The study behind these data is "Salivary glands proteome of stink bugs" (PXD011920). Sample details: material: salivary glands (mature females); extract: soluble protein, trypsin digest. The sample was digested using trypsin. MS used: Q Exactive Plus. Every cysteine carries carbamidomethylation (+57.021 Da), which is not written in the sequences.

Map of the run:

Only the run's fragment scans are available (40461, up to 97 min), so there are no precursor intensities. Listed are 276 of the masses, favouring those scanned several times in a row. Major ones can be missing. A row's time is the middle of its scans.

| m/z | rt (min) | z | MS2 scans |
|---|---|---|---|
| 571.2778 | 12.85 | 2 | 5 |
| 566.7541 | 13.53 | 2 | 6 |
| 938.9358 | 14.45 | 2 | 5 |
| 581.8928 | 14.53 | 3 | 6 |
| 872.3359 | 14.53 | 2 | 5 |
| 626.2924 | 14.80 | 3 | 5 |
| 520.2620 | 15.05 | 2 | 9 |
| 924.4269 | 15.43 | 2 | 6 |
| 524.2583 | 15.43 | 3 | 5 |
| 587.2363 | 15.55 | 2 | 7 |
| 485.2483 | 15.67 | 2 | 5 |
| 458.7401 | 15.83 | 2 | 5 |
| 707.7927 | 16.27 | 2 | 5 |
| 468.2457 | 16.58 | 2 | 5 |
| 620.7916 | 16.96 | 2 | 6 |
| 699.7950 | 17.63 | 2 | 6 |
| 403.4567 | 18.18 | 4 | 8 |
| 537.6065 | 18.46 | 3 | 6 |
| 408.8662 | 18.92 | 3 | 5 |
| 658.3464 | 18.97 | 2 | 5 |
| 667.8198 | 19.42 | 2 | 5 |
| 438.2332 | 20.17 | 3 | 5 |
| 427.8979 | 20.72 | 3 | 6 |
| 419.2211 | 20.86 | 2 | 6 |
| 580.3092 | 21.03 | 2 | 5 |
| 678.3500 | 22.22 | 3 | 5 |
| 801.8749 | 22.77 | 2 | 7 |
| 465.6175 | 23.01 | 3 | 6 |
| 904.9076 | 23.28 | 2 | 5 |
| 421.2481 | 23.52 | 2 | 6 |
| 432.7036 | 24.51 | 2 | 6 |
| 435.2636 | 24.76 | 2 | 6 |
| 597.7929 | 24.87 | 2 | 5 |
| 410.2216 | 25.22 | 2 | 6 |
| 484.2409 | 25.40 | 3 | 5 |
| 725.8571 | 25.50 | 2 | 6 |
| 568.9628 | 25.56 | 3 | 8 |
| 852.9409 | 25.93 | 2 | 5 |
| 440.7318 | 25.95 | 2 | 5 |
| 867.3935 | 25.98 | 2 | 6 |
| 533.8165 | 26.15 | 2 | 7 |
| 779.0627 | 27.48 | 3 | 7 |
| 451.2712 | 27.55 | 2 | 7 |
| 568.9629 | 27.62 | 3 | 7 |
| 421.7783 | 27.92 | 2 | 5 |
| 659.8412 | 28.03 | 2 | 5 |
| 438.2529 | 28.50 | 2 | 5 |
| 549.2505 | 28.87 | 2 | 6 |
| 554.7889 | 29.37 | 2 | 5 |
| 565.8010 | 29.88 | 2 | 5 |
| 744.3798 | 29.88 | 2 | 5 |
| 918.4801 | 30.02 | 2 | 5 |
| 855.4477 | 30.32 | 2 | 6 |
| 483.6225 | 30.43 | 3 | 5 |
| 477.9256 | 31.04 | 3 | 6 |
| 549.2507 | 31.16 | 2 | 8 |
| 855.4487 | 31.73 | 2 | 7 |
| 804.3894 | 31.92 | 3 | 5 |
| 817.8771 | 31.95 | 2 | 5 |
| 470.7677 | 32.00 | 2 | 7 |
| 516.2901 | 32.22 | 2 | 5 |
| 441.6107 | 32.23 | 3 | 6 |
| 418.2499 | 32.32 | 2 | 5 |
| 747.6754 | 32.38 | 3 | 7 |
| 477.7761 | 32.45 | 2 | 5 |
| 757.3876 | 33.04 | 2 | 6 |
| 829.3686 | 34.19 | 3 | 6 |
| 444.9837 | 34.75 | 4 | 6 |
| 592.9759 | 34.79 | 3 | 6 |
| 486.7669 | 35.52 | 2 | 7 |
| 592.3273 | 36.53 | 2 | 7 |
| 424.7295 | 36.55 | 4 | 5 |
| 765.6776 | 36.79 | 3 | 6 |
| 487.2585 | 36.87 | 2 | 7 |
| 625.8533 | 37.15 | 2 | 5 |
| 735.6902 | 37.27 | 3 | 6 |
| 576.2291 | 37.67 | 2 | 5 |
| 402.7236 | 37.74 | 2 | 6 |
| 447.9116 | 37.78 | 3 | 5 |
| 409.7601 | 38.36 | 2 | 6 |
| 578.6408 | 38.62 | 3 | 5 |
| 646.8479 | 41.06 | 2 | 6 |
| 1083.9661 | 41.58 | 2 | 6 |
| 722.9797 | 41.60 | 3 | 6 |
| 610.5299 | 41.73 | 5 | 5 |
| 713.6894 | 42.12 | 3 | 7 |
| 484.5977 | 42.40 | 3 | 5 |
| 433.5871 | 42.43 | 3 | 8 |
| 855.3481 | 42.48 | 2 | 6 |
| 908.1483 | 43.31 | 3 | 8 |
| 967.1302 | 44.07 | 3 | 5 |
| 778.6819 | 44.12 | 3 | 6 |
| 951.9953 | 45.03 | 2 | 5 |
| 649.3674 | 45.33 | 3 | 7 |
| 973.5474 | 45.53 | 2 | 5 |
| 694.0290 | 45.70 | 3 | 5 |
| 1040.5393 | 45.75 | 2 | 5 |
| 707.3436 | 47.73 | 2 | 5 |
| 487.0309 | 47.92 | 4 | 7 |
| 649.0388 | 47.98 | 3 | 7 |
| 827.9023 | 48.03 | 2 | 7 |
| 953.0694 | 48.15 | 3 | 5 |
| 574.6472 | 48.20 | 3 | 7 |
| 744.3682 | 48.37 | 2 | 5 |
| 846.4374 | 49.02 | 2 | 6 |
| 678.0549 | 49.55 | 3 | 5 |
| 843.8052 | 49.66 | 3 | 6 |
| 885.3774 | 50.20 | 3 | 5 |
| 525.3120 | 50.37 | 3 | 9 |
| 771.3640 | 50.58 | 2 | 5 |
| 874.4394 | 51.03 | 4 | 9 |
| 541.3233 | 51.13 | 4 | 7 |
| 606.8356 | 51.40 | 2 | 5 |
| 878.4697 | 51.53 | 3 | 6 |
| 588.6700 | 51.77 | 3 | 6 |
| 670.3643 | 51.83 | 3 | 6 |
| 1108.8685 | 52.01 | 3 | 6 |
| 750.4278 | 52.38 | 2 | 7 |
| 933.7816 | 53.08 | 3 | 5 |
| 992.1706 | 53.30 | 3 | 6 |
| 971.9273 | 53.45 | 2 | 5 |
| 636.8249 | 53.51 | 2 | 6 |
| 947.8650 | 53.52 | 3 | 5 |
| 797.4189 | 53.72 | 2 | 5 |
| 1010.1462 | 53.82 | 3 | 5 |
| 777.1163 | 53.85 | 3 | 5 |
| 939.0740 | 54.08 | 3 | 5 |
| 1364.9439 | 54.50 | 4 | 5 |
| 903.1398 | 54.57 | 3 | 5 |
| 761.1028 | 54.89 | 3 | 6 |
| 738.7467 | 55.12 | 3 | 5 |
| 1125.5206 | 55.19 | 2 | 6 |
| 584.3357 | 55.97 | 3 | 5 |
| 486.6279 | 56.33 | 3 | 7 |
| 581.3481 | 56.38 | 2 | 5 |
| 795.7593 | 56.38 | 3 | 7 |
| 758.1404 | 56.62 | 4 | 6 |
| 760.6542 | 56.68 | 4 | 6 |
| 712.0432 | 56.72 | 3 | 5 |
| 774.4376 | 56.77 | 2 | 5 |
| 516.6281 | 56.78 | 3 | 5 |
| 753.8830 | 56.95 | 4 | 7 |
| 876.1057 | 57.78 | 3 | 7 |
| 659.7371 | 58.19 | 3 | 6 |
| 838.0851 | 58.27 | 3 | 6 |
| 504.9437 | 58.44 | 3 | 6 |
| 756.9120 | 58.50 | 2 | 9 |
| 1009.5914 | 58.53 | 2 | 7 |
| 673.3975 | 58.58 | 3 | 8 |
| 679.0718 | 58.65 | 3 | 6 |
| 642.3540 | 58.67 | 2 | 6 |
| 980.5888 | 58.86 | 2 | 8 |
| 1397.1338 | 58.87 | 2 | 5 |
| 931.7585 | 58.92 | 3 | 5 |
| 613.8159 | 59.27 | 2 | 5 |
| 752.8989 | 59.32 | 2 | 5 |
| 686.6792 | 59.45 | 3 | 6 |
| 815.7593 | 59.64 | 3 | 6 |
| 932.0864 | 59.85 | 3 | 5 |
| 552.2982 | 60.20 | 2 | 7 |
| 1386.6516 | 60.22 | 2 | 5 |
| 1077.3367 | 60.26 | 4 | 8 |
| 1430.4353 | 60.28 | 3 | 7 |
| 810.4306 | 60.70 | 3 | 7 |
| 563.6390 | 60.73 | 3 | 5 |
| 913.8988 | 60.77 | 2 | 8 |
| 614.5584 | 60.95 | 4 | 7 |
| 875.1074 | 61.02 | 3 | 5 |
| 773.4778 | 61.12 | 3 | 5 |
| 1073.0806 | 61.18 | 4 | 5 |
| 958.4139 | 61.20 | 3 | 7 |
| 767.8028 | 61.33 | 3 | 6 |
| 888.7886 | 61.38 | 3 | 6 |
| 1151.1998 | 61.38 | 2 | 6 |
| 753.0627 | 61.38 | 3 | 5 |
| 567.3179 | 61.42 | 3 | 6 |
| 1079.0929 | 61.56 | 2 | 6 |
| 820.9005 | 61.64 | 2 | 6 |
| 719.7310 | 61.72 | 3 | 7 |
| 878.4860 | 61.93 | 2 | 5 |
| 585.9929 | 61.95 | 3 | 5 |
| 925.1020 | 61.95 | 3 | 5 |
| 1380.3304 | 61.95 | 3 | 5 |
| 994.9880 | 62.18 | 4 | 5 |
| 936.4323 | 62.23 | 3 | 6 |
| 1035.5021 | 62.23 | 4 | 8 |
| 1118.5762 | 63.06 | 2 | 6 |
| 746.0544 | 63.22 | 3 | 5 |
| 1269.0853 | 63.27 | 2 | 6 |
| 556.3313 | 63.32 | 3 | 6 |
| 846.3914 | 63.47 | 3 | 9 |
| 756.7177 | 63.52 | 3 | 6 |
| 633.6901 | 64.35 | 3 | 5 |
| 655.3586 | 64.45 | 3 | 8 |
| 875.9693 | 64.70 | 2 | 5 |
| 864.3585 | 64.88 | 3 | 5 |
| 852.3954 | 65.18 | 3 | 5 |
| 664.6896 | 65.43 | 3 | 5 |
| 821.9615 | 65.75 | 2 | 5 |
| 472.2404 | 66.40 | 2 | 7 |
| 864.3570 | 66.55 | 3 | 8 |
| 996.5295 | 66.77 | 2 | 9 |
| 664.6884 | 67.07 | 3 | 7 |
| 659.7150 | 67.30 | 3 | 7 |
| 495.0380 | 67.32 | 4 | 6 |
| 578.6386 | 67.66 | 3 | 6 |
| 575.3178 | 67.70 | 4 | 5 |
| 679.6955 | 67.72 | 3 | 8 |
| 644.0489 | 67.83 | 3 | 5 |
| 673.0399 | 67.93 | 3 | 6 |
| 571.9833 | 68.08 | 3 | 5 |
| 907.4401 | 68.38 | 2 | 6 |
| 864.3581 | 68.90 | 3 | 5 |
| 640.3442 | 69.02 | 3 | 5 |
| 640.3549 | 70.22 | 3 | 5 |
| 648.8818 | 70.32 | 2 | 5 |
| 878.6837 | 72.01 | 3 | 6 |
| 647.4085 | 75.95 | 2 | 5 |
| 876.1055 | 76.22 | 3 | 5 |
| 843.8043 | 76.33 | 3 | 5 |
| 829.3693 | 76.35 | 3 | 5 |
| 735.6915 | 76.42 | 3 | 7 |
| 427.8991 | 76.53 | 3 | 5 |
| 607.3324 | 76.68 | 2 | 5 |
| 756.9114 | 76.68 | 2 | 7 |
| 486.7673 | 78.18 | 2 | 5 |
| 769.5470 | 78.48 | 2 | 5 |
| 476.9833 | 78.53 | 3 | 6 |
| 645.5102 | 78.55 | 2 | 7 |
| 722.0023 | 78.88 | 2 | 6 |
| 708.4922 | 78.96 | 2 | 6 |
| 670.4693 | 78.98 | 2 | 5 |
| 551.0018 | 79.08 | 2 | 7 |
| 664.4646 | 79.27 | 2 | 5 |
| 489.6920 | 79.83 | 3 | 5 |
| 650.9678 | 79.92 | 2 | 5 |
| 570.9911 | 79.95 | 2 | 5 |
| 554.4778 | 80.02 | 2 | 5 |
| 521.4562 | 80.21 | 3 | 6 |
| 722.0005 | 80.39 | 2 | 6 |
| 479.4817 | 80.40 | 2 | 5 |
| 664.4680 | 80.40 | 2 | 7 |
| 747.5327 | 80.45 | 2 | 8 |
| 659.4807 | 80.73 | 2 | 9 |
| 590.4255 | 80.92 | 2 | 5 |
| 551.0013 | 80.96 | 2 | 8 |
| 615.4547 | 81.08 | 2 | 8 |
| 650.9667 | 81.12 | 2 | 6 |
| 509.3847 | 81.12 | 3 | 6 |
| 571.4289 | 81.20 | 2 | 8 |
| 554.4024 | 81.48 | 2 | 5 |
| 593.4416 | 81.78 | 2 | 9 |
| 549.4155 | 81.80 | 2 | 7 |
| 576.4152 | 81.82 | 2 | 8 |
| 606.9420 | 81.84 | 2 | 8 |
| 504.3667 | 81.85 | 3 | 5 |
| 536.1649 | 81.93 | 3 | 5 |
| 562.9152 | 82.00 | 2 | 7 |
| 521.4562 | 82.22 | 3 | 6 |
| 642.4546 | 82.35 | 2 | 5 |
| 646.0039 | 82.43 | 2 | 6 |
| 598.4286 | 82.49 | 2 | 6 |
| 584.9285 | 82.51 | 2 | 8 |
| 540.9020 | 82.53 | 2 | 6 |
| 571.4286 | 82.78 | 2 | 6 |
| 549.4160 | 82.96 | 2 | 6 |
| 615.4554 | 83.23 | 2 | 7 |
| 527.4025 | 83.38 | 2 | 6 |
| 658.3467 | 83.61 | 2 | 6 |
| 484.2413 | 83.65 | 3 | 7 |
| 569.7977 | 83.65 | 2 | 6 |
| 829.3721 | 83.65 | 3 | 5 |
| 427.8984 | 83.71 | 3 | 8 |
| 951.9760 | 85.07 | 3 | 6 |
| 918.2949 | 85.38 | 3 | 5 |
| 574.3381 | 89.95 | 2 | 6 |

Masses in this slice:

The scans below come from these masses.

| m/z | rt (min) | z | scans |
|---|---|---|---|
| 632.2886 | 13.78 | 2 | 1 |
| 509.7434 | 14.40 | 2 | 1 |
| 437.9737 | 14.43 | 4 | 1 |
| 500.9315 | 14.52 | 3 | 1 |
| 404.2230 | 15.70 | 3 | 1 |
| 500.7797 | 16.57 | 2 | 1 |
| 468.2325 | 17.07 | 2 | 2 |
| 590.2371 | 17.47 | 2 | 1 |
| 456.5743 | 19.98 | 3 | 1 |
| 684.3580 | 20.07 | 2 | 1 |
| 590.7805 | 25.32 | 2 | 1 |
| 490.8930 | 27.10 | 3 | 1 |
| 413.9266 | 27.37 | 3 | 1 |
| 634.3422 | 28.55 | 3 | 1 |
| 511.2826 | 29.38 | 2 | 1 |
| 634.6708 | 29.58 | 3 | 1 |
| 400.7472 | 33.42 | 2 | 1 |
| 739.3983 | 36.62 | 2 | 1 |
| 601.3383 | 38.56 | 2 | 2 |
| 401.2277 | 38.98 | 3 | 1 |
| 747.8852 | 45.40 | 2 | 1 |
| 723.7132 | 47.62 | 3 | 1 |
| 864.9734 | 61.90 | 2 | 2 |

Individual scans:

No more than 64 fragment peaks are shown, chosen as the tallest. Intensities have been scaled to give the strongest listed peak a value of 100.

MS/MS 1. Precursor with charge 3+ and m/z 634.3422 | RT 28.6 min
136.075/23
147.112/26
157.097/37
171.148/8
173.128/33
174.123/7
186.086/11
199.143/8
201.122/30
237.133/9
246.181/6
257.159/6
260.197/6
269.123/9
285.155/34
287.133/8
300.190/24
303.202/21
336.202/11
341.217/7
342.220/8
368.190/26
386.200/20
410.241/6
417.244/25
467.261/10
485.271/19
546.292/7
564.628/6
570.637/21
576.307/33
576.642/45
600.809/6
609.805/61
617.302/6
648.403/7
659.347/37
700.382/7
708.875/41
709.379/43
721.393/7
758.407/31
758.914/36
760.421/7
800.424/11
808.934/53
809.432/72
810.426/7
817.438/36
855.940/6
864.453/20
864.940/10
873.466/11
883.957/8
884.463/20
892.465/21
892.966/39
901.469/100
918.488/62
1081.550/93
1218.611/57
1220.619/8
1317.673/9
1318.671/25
Explained peaks: y1 (147.112) | y2 (246.181) | y3 (303.202) | y4 (417.244) | y5 (546.292) | y7 (760.421) | y8 (817.438) | y9 (918.488) | y10 (1081.550) | y11 (1218.611) | y11++ (609.805) | y12 (1317.673) | y12++ (659.347) | y13++ (708.875) | y14++ (758.407) | y15++ (808.934) | y17++ (901.469) | b2 (157.097) | b3 (285.155) | b4 (386.200) | b5 (485.271) | y11-H2O++ (600.809) | y16-NH3++ (864.453) | y17-H2O++ (892.465) | y17-NH3++ (892.966) | b4-H2O (368.190) | b5-H2O (467.261) | a3 (257.159) | internal VV-CO (171.148) | internal TV-CO (173.128) | internal GQ (186.086) | internal VV (199.143) | internal TV (201.122) | internal VH (237.133) | internal GQT-H2O (269.123) | internal GQT (287.133) | internal TVV (300.190) | internal VVH (336.202) | immonium Y (136.075) | y13++ M+1 (709.379) | y14++ M+1 (758.914) | y15++ M+1 (809.432)
Interpretation: VGQTVVVHYTGTLENGVK - 0.99

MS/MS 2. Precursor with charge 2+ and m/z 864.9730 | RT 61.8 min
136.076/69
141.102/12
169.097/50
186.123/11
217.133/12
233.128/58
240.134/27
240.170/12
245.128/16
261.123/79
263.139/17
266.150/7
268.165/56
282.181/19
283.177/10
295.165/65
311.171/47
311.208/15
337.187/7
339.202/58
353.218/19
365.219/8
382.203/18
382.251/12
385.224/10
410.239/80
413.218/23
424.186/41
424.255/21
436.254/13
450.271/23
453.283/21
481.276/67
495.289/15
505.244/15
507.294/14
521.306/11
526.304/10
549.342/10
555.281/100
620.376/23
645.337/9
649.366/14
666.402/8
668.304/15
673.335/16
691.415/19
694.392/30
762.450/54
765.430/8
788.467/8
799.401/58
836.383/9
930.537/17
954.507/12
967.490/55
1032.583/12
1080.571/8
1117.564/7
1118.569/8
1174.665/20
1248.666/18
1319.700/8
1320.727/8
Explained peaks: y2 (295.165) | y4 (555.281) | y6 (799.401) | y8 (967.490) | y9 (1080.571) | y11 (1248.666) | y12 (1319.700) | b3 (240.134) | b4 (311.171) | b5 (410.239) | b6 (481.276) | b8 (649.366) | b9 (762.450) | b11 (930.537) | b13 (1174.665) | a4 (283.177) | a6 (453.283) | internal AP-CO (141.102) | internal AP (169.097) | internal PF-CO (217.133) | internal PY-CO (233.128) | internal PF (245.128) | internal PY (261.123) | internal PAP (266.150) | internal PAV (268.165) | internal PAL (282.181) | internal APAV (339.202) | internal APAL (353.218) | internal PAPF (413.218) | internal PYY (424.186) | internal PAVAP (436.254) | internal PALPA (450.271) | internal PFPY (505.244) | internal PAVAPA (507.294) | internal PFPYY (668.304) | internal PAPFPY (673.335) | immonium Y (136.076)
Interpretation: AAPAVAPALPAPFPYYI - 0.99

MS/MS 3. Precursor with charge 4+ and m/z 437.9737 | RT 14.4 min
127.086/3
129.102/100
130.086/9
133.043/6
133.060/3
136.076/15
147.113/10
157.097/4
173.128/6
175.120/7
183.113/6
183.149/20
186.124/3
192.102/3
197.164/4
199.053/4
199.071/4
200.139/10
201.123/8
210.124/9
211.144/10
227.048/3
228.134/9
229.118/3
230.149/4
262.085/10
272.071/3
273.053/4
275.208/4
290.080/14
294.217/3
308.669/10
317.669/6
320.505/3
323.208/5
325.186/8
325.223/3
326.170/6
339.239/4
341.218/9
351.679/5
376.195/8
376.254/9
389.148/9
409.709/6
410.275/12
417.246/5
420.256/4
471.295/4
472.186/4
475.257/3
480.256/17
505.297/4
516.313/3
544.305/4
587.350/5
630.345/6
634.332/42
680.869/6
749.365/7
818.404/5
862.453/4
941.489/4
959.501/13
Explained peaks: y1 (147.113) | y2 (275.208) | y3 (376.254) | y4 (505.297) | y5++ (317.669) | y6 (749.365) | y7 (862.453) | y8 (959.501) | y8++ (480.256) | y8+++ (320.505) | y9++ (544.305) | y11++ (630.345) | y12++ (680.869) | b2 (290.080) | b3 (389.148) | y1-H2O (129.102) | y1-NH3 (130.086) | y5-H2O++ (308.669) | y8-H2O (941.489) | b2-H2O (272.071) | b4-H2O (472.186) | a1 (133.043) | a2 (262.085) | internal PLD (326.170) | internal KPL (339.239) | internal AKPL (410.275)
Interpretation: CEVTTAKPLDEETKK - 0.99

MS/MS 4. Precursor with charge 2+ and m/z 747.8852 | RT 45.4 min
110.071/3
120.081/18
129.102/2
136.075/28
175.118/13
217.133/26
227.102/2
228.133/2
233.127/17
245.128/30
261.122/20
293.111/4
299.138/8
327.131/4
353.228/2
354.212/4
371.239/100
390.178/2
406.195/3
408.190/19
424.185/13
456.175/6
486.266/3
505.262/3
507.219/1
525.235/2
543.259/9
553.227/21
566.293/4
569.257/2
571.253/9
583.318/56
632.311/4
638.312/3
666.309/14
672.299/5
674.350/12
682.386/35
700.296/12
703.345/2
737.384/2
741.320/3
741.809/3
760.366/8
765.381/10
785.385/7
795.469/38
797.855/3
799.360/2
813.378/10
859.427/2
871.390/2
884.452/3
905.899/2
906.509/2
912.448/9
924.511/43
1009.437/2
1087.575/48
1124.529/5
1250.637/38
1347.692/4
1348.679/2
Explained peaks: y1 (175.118) | y3 (371.239) | y4 (486.266) | y5 (583.318) | y8 (924.511) | y9 (1087.575) | y10 (1250.637) | y11 (1347.692) | y11++ (674.350) | b2 (245.128) | b3 (408.190) | b4 (571.253) | b6 (799.360) | b7 (912.448) | b9 (1124.529) | y3-H2O (353.228) | y3-NH3 (354.212) | y5-NH3 (566.293) | y8-H2O (906.509) | b3-H2O (390.178) | a2 (217.133) | a4 (543.259) | a7 (884.452) | internal PY-CO (233.127) | internal PY (261.122) | internal YY-CO (299.138) | internal YY (327.131) | internal PYY (424.185) | internal YDII (505.262) | internal PYYDII (765.381) | immonium F (120.081) | immonium Y (136.075)
Interpretation: FPYYDIIPDPVR - 0.99

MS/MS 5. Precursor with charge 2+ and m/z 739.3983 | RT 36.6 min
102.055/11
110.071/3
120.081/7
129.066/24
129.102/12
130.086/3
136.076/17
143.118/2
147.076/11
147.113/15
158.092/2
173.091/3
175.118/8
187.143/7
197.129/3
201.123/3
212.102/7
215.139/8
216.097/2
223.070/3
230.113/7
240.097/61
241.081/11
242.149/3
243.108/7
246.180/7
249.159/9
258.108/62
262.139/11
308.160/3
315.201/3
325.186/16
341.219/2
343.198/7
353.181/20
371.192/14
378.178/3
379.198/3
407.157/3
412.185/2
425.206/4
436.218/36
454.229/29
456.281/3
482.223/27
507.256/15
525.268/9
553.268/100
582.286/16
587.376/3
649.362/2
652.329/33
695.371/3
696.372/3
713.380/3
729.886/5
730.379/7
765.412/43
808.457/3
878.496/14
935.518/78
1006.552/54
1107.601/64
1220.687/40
Explained peaks: y1 (147.113) | y2 (262.139) | y3 (425.206) | y4 (482.223) | y6 (652.329) | y7 (765.412) | y8 (878.496) | y9 (935.518) | y10 (1006.552) | y11 (1107.601) | y12 (1220.687) | b2 (258.108) | b3 (371.192) | b7 (713.380) | y1-H2O (129.102) | y1-NH3 (130.086) | b2-H2O (240.097) | b2-NH3 (241.081) | b3-H2O (353.181) | b4-H2O (454.229) | b5-H2O (525.268) | b6-H2O (582.286) | b7-H2O (695.371) | b8-H2O (808.457) | a1 (102.055) | a2 (230.113) | a3 (343.198) | internal AG (129.066) | internal TA (173.091) | internal LT-CO (187.143) | internal LT-H2O (197.129) | internal LT (215.139) | internal QL (242.149) | internal IVAG (341.219) | internal AGYD (407.157) | immonium Y (136.076)
Interpretation: EQLTAGIIVAGYDK - 0.99

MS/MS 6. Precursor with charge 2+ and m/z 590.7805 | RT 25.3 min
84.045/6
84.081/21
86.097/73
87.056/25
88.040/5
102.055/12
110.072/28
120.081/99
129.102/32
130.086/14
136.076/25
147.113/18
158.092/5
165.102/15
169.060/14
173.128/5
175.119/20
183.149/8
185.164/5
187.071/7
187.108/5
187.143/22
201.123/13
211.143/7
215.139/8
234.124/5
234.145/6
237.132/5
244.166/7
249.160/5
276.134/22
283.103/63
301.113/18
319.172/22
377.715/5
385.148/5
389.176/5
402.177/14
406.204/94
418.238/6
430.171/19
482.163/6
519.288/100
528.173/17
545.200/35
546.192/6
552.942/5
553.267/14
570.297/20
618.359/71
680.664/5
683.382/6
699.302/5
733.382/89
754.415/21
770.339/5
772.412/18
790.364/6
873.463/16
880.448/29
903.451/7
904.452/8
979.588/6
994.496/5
Explained peaks: y1 (175.119) | y3 (319.172) | y4 (406.204) | y5 (519.288) | y6 (618.359) | y7 (733.382) | y8 (880.448) | y9 (994.496) | b2 (187.071) | b3 (301.113) | y1-NH3 (158.092) | y4-NH3 (389.176) | b2-H2O (169.060) | b3-H2O (283.103) | b4-H2O (430.171) | b5-H2O (545.200) | a1 (102.055) | internal IS-CO (173.128) | internal IS (201.123) | immonium E-H2O (84.045) | immonium L/I (86.097) | immonium N (87.056) | immonium D (88.040) | immonium F (120.081)
Interpretation: EGNFDVISGSR - 0.90

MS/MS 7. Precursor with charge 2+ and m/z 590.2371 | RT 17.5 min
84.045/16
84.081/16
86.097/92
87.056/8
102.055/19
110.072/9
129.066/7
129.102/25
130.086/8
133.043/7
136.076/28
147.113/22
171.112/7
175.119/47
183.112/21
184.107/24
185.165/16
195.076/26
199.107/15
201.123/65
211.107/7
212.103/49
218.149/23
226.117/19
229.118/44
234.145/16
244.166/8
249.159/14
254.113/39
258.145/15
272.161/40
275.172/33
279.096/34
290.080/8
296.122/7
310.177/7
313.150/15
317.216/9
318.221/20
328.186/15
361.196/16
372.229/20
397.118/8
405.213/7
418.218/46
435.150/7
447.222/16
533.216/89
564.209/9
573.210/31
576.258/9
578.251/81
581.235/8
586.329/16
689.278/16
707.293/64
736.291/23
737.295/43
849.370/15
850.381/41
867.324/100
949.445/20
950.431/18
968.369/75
Explained peaks: y1 (175.119) | y2 (361.196) | y3 (418.218) | y4 (578.251) | y5 (707.293) | y6 (867.324) | y7 (968.369) | y8++ (533.216) | b2 (212.103) | b3 (313.150) | y5-H2O (689.278) | b2-NH3 (195.076) | b3-NH3 (296.122) | a1 (87.056) | a2 (184.107) | parent-H2O++ (581.235) | immonium E-H2O (84.045) | immonium E (102.055) | immonium C(cam) (133.043)
Interpretation: NPTCECGWR - 0.99

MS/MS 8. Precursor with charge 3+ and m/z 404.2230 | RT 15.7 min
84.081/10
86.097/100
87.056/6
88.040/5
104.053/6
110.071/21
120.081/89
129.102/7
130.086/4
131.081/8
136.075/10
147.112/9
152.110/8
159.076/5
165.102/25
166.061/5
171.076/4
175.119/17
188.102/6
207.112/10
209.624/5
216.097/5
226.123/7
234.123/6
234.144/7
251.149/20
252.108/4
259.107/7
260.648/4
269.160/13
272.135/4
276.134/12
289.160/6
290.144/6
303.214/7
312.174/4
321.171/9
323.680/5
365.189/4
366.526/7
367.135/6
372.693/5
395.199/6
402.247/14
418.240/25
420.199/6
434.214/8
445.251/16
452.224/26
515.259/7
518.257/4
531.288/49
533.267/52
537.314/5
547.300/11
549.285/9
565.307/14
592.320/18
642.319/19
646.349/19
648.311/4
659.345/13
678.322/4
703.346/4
Explained peaks: y1 (147.112) | y2 (303.214) | y2++ (152.110) | y3 (418.240) | y3++ (209.624) | y4 (533.267) | y5 (646.349) | y5++ (323.680) | y9++ (549.285) | y9+++ (366.526) | b2 (251.149) | b3 (365.189) | b4 (452.224) | b5 (565.307) | y1-H2O (129.102) | y1-NH3 (130.086) | y4-H2O (515.259) | b4-H2O (434.214) | b5-H2O (547.300) | a5 (537.314) | internal HN (252.108) | internal DR (272.135) | immonium K-NH3 (84.081) | immonium L/I (86.097) | immonium N (87.056) | immonium D (88.040) | immonium H (110.071)
Interpretation: LHNSLLN(+0.98)DRK - 0.99

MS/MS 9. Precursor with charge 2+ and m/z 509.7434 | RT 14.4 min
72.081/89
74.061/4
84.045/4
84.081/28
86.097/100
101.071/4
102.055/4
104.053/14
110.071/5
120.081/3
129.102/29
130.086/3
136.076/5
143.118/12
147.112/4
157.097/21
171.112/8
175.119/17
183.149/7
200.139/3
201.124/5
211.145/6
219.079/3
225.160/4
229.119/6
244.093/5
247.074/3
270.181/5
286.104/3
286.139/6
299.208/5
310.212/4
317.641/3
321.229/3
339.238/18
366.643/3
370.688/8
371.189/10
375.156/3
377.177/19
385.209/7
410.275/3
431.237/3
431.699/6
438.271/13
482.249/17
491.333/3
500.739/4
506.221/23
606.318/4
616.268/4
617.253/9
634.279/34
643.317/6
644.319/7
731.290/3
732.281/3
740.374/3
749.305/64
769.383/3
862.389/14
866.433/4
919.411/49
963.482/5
Explained peaks: y1 (175.119) | y3 (377.177) | y4 (506.221) | y5 (634.279) | y5++ (317.641) | y6 (749.305) | y6++ (375.156) | y7 (862.389) | y7++ (431.699) | y8 (919.411) | b2 (157.097) | b3 (270.181) | b4 (385.209) | y5-H2O (616.268) | y5-NH3 (617.253) | y6-H2O (731.290) | y6-NH3 (732.281) | y6-NH3++ (366.643) | a2 (129.102) | parent-H2O++ (500.739) | internal GL-CO (143.118) | internal GL (171.112) | internal LD-CO (201.124) | internal LD (229.119) | internal DQ (244.093) | internal GLD (286.139) | immonium V (72.081) | immonium E-H2O (84.045) | immonium L/I (86.097) | immonium Q (101.071) | immonium E (102.055)
Interpretation: VGLDQESDR - 0.99

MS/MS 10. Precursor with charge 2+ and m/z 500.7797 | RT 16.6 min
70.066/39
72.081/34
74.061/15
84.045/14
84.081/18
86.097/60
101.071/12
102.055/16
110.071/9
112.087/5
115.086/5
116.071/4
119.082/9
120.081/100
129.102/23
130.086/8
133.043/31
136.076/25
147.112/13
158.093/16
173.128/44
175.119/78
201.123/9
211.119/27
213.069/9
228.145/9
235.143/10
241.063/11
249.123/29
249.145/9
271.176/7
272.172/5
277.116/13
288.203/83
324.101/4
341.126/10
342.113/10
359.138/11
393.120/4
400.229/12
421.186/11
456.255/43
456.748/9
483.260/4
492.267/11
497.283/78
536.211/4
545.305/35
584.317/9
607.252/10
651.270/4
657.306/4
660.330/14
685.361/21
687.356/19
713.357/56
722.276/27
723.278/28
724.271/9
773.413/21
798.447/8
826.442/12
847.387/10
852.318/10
Explained peaks: y1 (175.119) | y2 (288.203) | y4 (545.305) | y5 (660.330) | y6 (773.413) | b2 (228.145) | b4 (456.255) | b5 (584.317) | b6 (713.357) | b7 (826.442) | y1-NH3 (158.093) | y2-NH3 (271.176) | y7-NH3++ (456.748) | b2-NH3 (211.119) | a6 (685.361) | a7 (798.447) | parent-NH3++ (492.267) | immonium E-H2O (84.045) | immonium L/I (86.097) | immonium Q (101.071) | immonium E (102.055) | immonium R-NH3 (112.087)
Interpretation: ARLDQELR - 0.99

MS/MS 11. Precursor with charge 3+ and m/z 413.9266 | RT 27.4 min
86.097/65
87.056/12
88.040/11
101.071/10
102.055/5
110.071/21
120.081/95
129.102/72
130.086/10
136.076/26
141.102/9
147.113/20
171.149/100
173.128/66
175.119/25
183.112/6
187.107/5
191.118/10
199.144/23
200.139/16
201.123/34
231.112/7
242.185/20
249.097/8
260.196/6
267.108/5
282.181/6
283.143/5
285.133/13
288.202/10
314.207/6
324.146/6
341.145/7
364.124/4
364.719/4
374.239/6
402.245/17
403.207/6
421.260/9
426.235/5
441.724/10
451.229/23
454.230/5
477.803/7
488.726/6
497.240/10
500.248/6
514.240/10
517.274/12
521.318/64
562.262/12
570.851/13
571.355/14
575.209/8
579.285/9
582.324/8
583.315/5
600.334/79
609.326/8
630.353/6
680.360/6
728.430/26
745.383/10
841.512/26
Explained peaks: y1 (147.113) | y2 (260.196) | y3 (374.239) | y5 (600.334) | y6 (728.430) | y6++ (364.719) | y7 (841.512) | y7++ (421.260) | y8++ (477.803) | y9++ (521.318) | y10++ (570.851) | b2 (199.144) | y1-H2O (129.102) | y1-NH3 (130.086) | y2-H2O (242.185) | y5-H2O (582.324) | a2 (171.149) | internal SI-CO (173.128) | internal SI-H2O (183.112) | internal VS (187.107) | internal SI (201.123) | internal SIL (314.207) | internal PEN (341.145) | internal PENL (454.230) | immonium L/I (86.097) | immonium N (87.056) | immonium E (102.055) | y10++ M+1 (571.355)
Interpretation: VVSILKPENLK - 0.99

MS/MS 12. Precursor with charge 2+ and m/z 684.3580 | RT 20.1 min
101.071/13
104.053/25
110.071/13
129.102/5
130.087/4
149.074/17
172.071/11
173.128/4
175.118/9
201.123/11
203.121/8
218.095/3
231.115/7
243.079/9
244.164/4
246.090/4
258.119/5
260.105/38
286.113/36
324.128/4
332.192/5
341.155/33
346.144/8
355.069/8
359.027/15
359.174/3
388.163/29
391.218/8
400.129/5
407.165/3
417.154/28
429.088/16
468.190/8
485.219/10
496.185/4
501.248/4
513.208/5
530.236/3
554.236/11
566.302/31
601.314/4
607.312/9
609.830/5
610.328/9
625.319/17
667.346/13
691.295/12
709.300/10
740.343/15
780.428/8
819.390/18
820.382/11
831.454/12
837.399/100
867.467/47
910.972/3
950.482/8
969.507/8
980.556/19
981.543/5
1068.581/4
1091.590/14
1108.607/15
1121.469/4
Explained peaks: y3 (332.192) | y5 (566.302) | y6 (667.346) | y7 (780.428) | y8 (867.467) | y9 (980.556) | y10 (1108.607) | b2 (260.105) | b3 (388.163) | b4 (501.248) | y1-H2O (129.102) | y1-NH3 (130.087) | y10-NH3 (1091.590) | y11-H2O++ (609.830) | y11-NH3++ (610.328) | b2-NH3 (243.079) | immonium Q (101.071) | immonium M (104.053) | immonium H (110.071)
Interpretation: MQQISLTPHGQK - 0.99

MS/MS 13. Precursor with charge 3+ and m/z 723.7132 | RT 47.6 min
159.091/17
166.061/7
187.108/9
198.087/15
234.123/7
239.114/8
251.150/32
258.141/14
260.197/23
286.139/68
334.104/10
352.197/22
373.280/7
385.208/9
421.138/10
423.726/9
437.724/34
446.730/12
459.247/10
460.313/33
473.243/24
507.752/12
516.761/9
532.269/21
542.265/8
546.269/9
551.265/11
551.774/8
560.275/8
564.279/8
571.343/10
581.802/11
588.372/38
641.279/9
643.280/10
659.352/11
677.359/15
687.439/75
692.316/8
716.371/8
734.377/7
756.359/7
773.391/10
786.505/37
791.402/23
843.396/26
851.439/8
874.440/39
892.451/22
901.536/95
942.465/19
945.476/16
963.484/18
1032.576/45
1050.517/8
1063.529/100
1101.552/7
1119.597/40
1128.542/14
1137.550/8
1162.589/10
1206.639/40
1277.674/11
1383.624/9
Explained peaks: y2 (260.197) | y3 (373.280) | y4 (460.313) | y5 (588.372) | y6 (687.439) | y7 (786.505) | y8 (901.536) | y9 (1032.576) | y10 (1119.597) | y11 (1206.639) | y12 (1277.674) | b2 (251.150) | b3 (352.197) | b5 (564.279) | b6 (677.359) | b7 (734.377) | b8 (791.402) | b9 (892.451) | b9++ (446.730) | b10 (963.484) | b11 (1050.517) | b12 (1137.550) | b14 (1383.624) | b14++ (692.316) | y5-NH3 (571.343) | b5-H2O (546.269) | b6-H2O (659.352) | b7-H2O (716.371) | b8-H2O (773.391) | b9-H2O (874.440) | b9-H2O++ (437.724) | b10-H2O (945.476) | b10-H2O++ (473.243) | b11-H2O++ (516.761) | b12-H2O++ (560.275) | internal HT (239.114) | internal DLG (286.139) | internal SMD (334.104) | internal SSMD (421.138)
Interpretation: IHTPDLGGTASSMDVVQSILK - 0.99

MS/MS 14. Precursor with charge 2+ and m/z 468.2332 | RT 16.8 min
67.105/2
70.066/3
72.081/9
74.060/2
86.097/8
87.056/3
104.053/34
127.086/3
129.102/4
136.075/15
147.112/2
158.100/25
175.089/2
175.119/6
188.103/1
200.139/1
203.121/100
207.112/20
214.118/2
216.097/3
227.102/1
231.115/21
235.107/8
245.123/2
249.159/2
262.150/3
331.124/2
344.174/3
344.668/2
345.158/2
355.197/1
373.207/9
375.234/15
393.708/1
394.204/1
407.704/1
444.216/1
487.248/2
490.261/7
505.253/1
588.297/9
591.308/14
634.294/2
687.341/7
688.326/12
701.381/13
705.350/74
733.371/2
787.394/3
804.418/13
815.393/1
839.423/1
Explained peaks: y1 (175.119) | y2 (262.150) | y3 (375.234) | y4 (490.261) | y5 (591.308) | y6 (705.350) | y7 (804.418) | b2 (231.115) | b3 (345.158) | y2-NH3 (245.123) | y6-H2O (687.341) | y6-NH3 (688.326) | y6-H2O++ (344.174) | y6-NH3++ (344.668) | y7-NH3 (787.394) | y7-H2O++ (393.708) | y7-NH3++ (394.204) | a2 (203.121) | internal NT-CO (188.103) | internal VN (214.118) | internal NT (216.097) | internal NTD (331.124) | immonium V (72.081) | immonium T (74.060) | immonium L/I (86.097) | immonium N (87.056) | immonium M (104.053)
Interpretation: MVNTDLSR - 0.99
Probably co-isolated: AYITNPEK, 2+, precursor 468.25. Ions: y1 (147.112) | b2 (235.107) | y3 (373.207) | y4 (487.248) | y5 (588.297) | y6 (701.381)

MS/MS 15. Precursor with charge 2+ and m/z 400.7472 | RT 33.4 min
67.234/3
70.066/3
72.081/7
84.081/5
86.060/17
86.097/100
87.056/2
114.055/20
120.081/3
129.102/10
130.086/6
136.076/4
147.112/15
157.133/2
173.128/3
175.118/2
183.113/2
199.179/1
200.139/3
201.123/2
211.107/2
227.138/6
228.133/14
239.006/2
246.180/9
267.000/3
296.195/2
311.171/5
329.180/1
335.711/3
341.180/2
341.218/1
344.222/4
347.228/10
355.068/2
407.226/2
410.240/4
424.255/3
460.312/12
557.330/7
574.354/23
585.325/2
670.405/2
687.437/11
Explained peaks: y1 (147.112) | y2 (246.180) | y3 (347.228) | y4 (460.312) | y5 (574.354) | y6 (687.437) | y6++ (344.222) | b1 (114.055) | b2 (227.138) | b3 (341.180) | y1-H2O (129.102) | y1-NH3 (130.086) | y5-NH3 (557.330) | y6-NH3 (670.405) | y6-NH3++ (335.711) | a1 (86.060) | internal TV-CO (173.128) | internal TV-H2O (183.113) | internal LN-CO (200.139) | internal TV (201.123) | internal LN (228.133) | internal NLT-H2O (311.171) | internal NLT (329.180) | internal LNL (341.218) | immonium V (72.081) | immonium K-NH3 (84.081) | immonium L/I (86.097) | immonium N (87.056)
Interpretation: (+42.01)-ALNLTVK - 0.99

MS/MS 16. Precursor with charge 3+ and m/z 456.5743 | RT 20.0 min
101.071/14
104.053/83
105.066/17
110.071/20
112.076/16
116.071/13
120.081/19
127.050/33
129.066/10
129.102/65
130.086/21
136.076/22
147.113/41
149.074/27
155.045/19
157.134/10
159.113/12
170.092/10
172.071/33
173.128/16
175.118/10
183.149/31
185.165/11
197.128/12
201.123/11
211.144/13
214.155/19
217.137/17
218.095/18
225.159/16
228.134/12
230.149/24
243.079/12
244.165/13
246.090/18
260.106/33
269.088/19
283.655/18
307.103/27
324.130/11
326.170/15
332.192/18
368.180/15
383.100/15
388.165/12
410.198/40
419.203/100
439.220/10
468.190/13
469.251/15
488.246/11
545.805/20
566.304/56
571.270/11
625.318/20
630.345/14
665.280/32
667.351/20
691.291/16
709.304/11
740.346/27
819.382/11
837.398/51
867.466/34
Same neutral mass as scan 12, in a different charge state and at about the same time. Recurring here: that scan's b2, b3, y3, y5, y6 and y8.
Explained peaks: y1 (147.113) | y3 (332.192) | y4 (469.251) | y5 (566.304) | y5++ (283.655) | y6 (667.351) | y8 (867.466) | b2 (260.106) | b3 (388.165) | y1-H2O (129.102) | y1-NH3 (130.086) | y10-H2O++ (545.805) | b2-NH3 (243.079) | immonium Q (101.071) | immonium M (104.053) | immonium H (110.071)
Interpretation: MQQISLTPHGQK - 0.99

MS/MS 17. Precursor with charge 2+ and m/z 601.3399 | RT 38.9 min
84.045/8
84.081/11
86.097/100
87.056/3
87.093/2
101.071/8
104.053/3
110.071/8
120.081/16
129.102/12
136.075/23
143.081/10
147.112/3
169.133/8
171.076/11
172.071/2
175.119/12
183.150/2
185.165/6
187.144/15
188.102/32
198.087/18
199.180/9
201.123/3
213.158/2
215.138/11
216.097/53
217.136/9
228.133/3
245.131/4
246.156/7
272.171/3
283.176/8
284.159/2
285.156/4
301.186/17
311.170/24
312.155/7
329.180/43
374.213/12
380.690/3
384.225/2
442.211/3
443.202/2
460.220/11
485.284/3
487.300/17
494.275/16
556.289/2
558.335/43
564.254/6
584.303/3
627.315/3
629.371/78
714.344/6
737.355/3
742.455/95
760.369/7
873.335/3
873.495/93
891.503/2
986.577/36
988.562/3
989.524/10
Explained peaks: y1 (175.119) | y2 (246.156) | y3 (374.213) | y4 (487.300) | y5 (558.335) | y6 (629.371) | y7 (742.455) | y8 (873.495) | y9 (986.577) | b2 (216.097) | b3 (329.180) | b4 (460.220) | y9-NH3++ (485.284) | b2-H2O (198.087) | b3-H2O (311.170) | b3-NH3 (312.155) | b4-H2O (442.211) | b6-NH3 (627.315) | a1 (87.056) | a2 (188.102) | a3 (301.186) | internal AA (143.081) | internal TL-CO (187.144) | internal TL (215.138) | internal LM-CO (217.136) | internal LM (245.131) | internal AALQ (384.225) | immonium Q-NH3 (84.045) | immonium L/I (86.097) | immonium Q (101.071) | immonium M (104.053)
Interpretation: NTLMLAALQAR - 0.99

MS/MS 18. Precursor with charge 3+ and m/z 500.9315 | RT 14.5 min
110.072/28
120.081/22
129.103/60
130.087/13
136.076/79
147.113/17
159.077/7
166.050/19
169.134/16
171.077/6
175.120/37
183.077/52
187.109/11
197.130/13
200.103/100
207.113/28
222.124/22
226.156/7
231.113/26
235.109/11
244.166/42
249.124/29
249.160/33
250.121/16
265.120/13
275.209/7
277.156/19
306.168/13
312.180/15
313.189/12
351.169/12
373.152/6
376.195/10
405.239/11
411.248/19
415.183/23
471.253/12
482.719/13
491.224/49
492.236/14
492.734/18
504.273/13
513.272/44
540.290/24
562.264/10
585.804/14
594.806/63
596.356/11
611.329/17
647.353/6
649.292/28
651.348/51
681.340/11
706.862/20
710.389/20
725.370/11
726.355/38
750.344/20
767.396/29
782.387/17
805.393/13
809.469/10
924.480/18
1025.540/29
Explained peaks: y1 (147.113) | y2 (244.166) | y5 (596.356) | y6 (710.389) | y7 (809.469) | y7++ (405.239) | y8 (924.480) | y9 (1025.540) | y9++ (513.272) | y10++ (594.806) | y11++ (651.348) | b2 (200.103) | b3 (313.189) | y1-H2O (129.103) | y1-NH3 (130.087) | y2-H2O (226.156) | y9-H2O++ (504.273) | y10-H2O++ (585.804) | y12-NH3++ (706.862) | b2-NH3 (183.077) | internal IY-CO (249.160) | internal YT (265.120) | internal IY (277.156) | immonium H (110.072) | immonium Y (136.076)
Interpretation: AQIYTDVNSHKPK - 0.99
Probably co-isolated: EFNAEVHR, 2+, precursor 501.24. Ions: y1 (175.120) | y2 (312.180) | y3 (411.248) | y4 (540.290) | y5 (611.329) | y6 (725.370)

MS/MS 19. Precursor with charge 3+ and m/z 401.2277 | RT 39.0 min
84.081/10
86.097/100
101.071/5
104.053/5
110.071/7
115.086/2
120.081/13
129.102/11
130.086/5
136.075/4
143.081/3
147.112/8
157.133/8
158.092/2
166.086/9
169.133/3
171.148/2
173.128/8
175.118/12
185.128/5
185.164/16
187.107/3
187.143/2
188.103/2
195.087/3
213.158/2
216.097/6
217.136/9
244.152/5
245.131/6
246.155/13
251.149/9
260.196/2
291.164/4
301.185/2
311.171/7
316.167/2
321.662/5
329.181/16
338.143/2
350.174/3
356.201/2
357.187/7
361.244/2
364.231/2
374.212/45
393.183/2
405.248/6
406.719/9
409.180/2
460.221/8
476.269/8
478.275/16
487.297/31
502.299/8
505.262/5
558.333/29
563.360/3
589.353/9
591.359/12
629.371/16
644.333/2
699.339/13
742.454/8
Same neutral mass as scan 17, at another charge and at about the same time. Shared peaks include that scan's b4, y1, y2, y3, y4, y5, y6 and y7.
Explained peaks: y1 (175.118) | y2 (246.155) | y3 (374.212) | y4 (487.297) | y4++ (244.152) | y5 (558.333) | y6 (629.371) | y7 (742.454) | b2 (216.097) | b3 (329.181) | b4 (460.221) | y1-NH3 (158.092) | y3-H2O (356.201) | y3-NH3 (357.187) | b3-H2O (311.171) | a2 (188.103) | a3 (301.185) | internal AA-CO (115.086) | internal AA (143.081) | internal LA-CO (157.133) | internal LA (185.128) | internal LM-CO (217.136) | internal LM (245.131) | internal MLA (316.167) | immonium L/I (86.097) | immonium Q (101.071) | immonium M (104.053)
Interpretation: NTLMLAALQAR - 0.99

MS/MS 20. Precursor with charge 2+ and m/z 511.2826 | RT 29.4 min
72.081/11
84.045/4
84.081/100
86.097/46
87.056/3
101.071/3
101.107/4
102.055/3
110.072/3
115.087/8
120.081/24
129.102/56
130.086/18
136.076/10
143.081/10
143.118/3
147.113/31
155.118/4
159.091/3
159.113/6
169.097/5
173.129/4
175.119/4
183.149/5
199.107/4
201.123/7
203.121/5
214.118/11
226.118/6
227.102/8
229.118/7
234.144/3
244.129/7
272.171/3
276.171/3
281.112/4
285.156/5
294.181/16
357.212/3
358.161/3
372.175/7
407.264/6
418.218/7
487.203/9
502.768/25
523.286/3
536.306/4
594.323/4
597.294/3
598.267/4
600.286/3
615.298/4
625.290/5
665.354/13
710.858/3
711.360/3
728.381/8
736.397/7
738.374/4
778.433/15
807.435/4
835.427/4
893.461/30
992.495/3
Explained peaks: y1 (147.113) | y2 (294.181) | y3 (407.264) | y4 (536.306) | y5 (665.354) | y6 (778.433) | y7 (893.461) | b2 (244.129) | b3 (357.212) | b5 (615.298) | b6 (728.381) | y1-H2O (129.102) | y1-NH3 (130.086) | y2-H2O (276.171) | b2-H2O (226.118) | b2-NH3 (227.102) | b5-NH3 (598.267) | b6-NH3 (711.360) | a1 (101.107) | parent-NH3++ (502.768) | internal DI-CO (201.123) | internal DI (229.118) | internal DIE (358.161) | internal IEE (372.175) | internal DIEE (487.203) | immonium E-H2O (84.045) | immonium K-NH3 (84.081) | immonium L/I (86.097) | immonium E (102.055) | immonium F (120.081)
Interpretation: KDIEELFK - 0.70

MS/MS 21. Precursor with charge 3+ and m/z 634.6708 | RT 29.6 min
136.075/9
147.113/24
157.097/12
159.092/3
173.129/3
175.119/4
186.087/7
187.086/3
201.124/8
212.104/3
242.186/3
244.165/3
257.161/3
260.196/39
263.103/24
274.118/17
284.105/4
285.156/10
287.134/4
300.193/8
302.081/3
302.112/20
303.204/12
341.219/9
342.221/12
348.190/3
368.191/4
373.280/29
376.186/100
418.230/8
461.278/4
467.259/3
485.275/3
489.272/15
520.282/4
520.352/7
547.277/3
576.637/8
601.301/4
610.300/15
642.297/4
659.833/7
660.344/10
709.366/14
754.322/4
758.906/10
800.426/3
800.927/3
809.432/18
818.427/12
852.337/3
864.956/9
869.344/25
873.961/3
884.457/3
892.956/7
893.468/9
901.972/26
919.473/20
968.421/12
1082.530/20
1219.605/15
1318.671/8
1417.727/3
Compared with scan 1, this peptide measures about 0.99 Da heavier. Recurring here: scan 1's b2, b3, b5, y1 and y3. Moved by the same mass: scan 1's y4 to 418.230, y5 to 547.277, y8 to 818.427, y9 to 919.473, y10 to 1082.530.
Explained peaks: y1 (147.113) | y3 (303.204) | y4 (418.230) | y5 (547.277) | y6 (660.344) | y8 (818.427) | y9 (919.473) | y10 (1082.530) | y11 (1219.605) | y11++ (610.300) | y12 (1318.671) | y12++ (659.833) | y13 (1417.727) | y13++ (709.366) | y14++ (758.906) | y15++ (809.432) | y17++ (901.972) | b2 (157.097) | b3 (285.156) | b5 (485.275) | y8-H2O (800.426) | y11-H2O++ (601.301) | y15-NH3++ (800.927) | y16-NH3++ (864.956) | y17-H2O++ (892.956) | y17-NH3++ (893.468) | b4-H2O (368.191) | b5-H2O (467.259) | a3 (257.161) | internal TV-CO (173.129) | internal GQ (186.087) | internal TV (201.124) | internal GQT (287.134) | internal TVV (300.193) | immonium Y (136.075)
Interpretation: VGQTVVVHYTGTLEN(+0.98)GVK - 0.99

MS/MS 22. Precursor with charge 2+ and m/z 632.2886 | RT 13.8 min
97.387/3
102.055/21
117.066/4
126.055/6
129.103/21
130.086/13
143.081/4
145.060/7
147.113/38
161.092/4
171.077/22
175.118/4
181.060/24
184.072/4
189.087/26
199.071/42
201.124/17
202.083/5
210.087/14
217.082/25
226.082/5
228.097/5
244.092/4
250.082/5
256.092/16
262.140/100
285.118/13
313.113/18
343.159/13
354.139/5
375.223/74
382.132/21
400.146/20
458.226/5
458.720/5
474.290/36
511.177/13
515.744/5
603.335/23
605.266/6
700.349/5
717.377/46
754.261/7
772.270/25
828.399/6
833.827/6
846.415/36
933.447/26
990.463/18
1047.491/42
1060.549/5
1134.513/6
Explained peaks: y1 (147.113) | y2 (262.140) | y3 (375.223) | y4 (474.290) | y5 (603.335) | y6 (717.377) | y7 (846.415) | y8 (933.447) | y9 (990.463) | y10 (1047.491) | y11 (1134.513) | b2 (217.082) | y1-H2O (129.103) | y1-NH3 (130.086) | y6-NH3 (700.349) | y7-H2O (828.399) | y8-H2O++ (458.226) | y8-NH3++ (458.720) | y10-NH3++ (515.744) | b2-H2O (199.071) | b3-H2O (256.092) | b4-H2O (313.113) | b5-H2O (400.146) | b8-H2O (772.270) | a1 (102.055) | a2 (189.087) | internal SG-CO (117.066) | internal SG (145.060) | internal SGG-H2O (184.072) | internal SGG (202.083) | internal EN-H2O (226.082) | internal EN (244.092) | internal NEV (343.159)
Interpretation: ESGGSENEVIDK - 0.99

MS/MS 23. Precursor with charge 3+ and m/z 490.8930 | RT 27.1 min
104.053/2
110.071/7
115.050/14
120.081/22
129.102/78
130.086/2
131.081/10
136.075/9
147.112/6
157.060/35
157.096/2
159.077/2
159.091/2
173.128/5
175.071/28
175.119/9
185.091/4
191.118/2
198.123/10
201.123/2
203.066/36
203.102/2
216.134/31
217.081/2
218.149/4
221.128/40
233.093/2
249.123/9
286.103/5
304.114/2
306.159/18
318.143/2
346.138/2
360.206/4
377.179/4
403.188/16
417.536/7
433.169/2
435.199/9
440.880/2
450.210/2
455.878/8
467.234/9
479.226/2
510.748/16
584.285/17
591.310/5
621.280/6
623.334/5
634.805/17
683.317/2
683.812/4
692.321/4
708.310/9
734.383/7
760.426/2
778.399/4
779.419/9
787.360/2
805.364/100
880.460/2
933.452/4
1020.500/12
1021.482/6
Explained peaks: y1 (175.119) | y2 (306.159) | y3 (435.199) | y4 (621.280) | y5 (708.310) | y6 (805.364) | y6++ (403.188) | y7 (933.452) | y7++ (467.234) | y8 (1020.500) | y8++ (510.748) | y9++ (584.285) | y10++ (634.805) | y11++ (692.321) | b2 (203.066) | b3 (304.114) | y6-H2O (787.360) | y11-H2O++ (683.317) | y11-NH3++ (683.812) | b3-H2O (286.103) | b4-H2O (433.169) | a2 (175.071) | internal PS-CO (157.096) | internal PS (185.091) | internal SK-H2O (198.123) | internal SK (216.134) | internal DT (217.081) | internal TF-CO (221.128) | internal TF (249.123) | immonium M (104.053) | immonium F (120.081) | immonium W (159.091)
Interpretation: SDTFSKPSWEMR - 0.99

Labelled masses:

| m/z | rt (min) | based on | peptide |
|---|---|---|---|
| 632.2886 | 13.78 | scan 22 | ESGGSENEVIDK |
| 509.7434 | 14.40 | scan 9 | VGLDQESDR |
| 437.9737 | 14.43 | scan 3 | CEVTTAKPLDEETKK |
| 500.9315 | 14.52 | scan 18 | AQIYTDVNSHKPK |
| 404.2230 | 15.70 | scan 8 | LHNSLLN(+0.98)DRK |
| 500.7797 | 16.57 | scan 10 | ARLDQELR |
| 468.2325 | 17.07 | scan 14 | MVNTDLSR |
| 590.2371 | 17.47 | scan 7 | NPTCECGWR |
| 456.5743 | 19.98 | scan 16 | MQQISLTPHGQK |
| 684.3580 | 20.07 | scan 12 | MQQISLTPHGQK |
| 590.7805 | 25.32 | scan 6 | EGNFDVISGSR |
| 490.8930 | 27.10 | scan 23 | SDTFSKPSWEMR |
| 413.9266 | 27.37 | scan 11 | VVSILKPENLK |
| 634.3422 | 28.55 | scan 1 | VGQTVVVHYTGTLENGVK |
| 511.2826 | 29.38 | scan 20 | KDIEELFK (uncertain) |
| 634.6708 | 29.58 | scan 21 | VGQTVVVHYTGTLEN(+0.98)GVK |
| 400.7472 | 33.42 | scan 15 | (+42.01)-ALNLTVK |
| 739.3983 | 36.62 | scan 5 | EQLTAGIIVAGYDK |
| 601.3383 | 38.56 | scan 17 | NTLMLAALQAR |
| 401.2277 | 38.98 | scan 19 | NTLMLAALQAR |
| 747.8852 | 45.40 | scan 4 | FPYYDIIPDPVR |
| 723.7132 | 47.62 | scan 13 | IHTPDLGGTASSMDVVQSILK |
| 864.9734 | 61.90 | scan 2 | AAPAVAPALPAPFPYYI |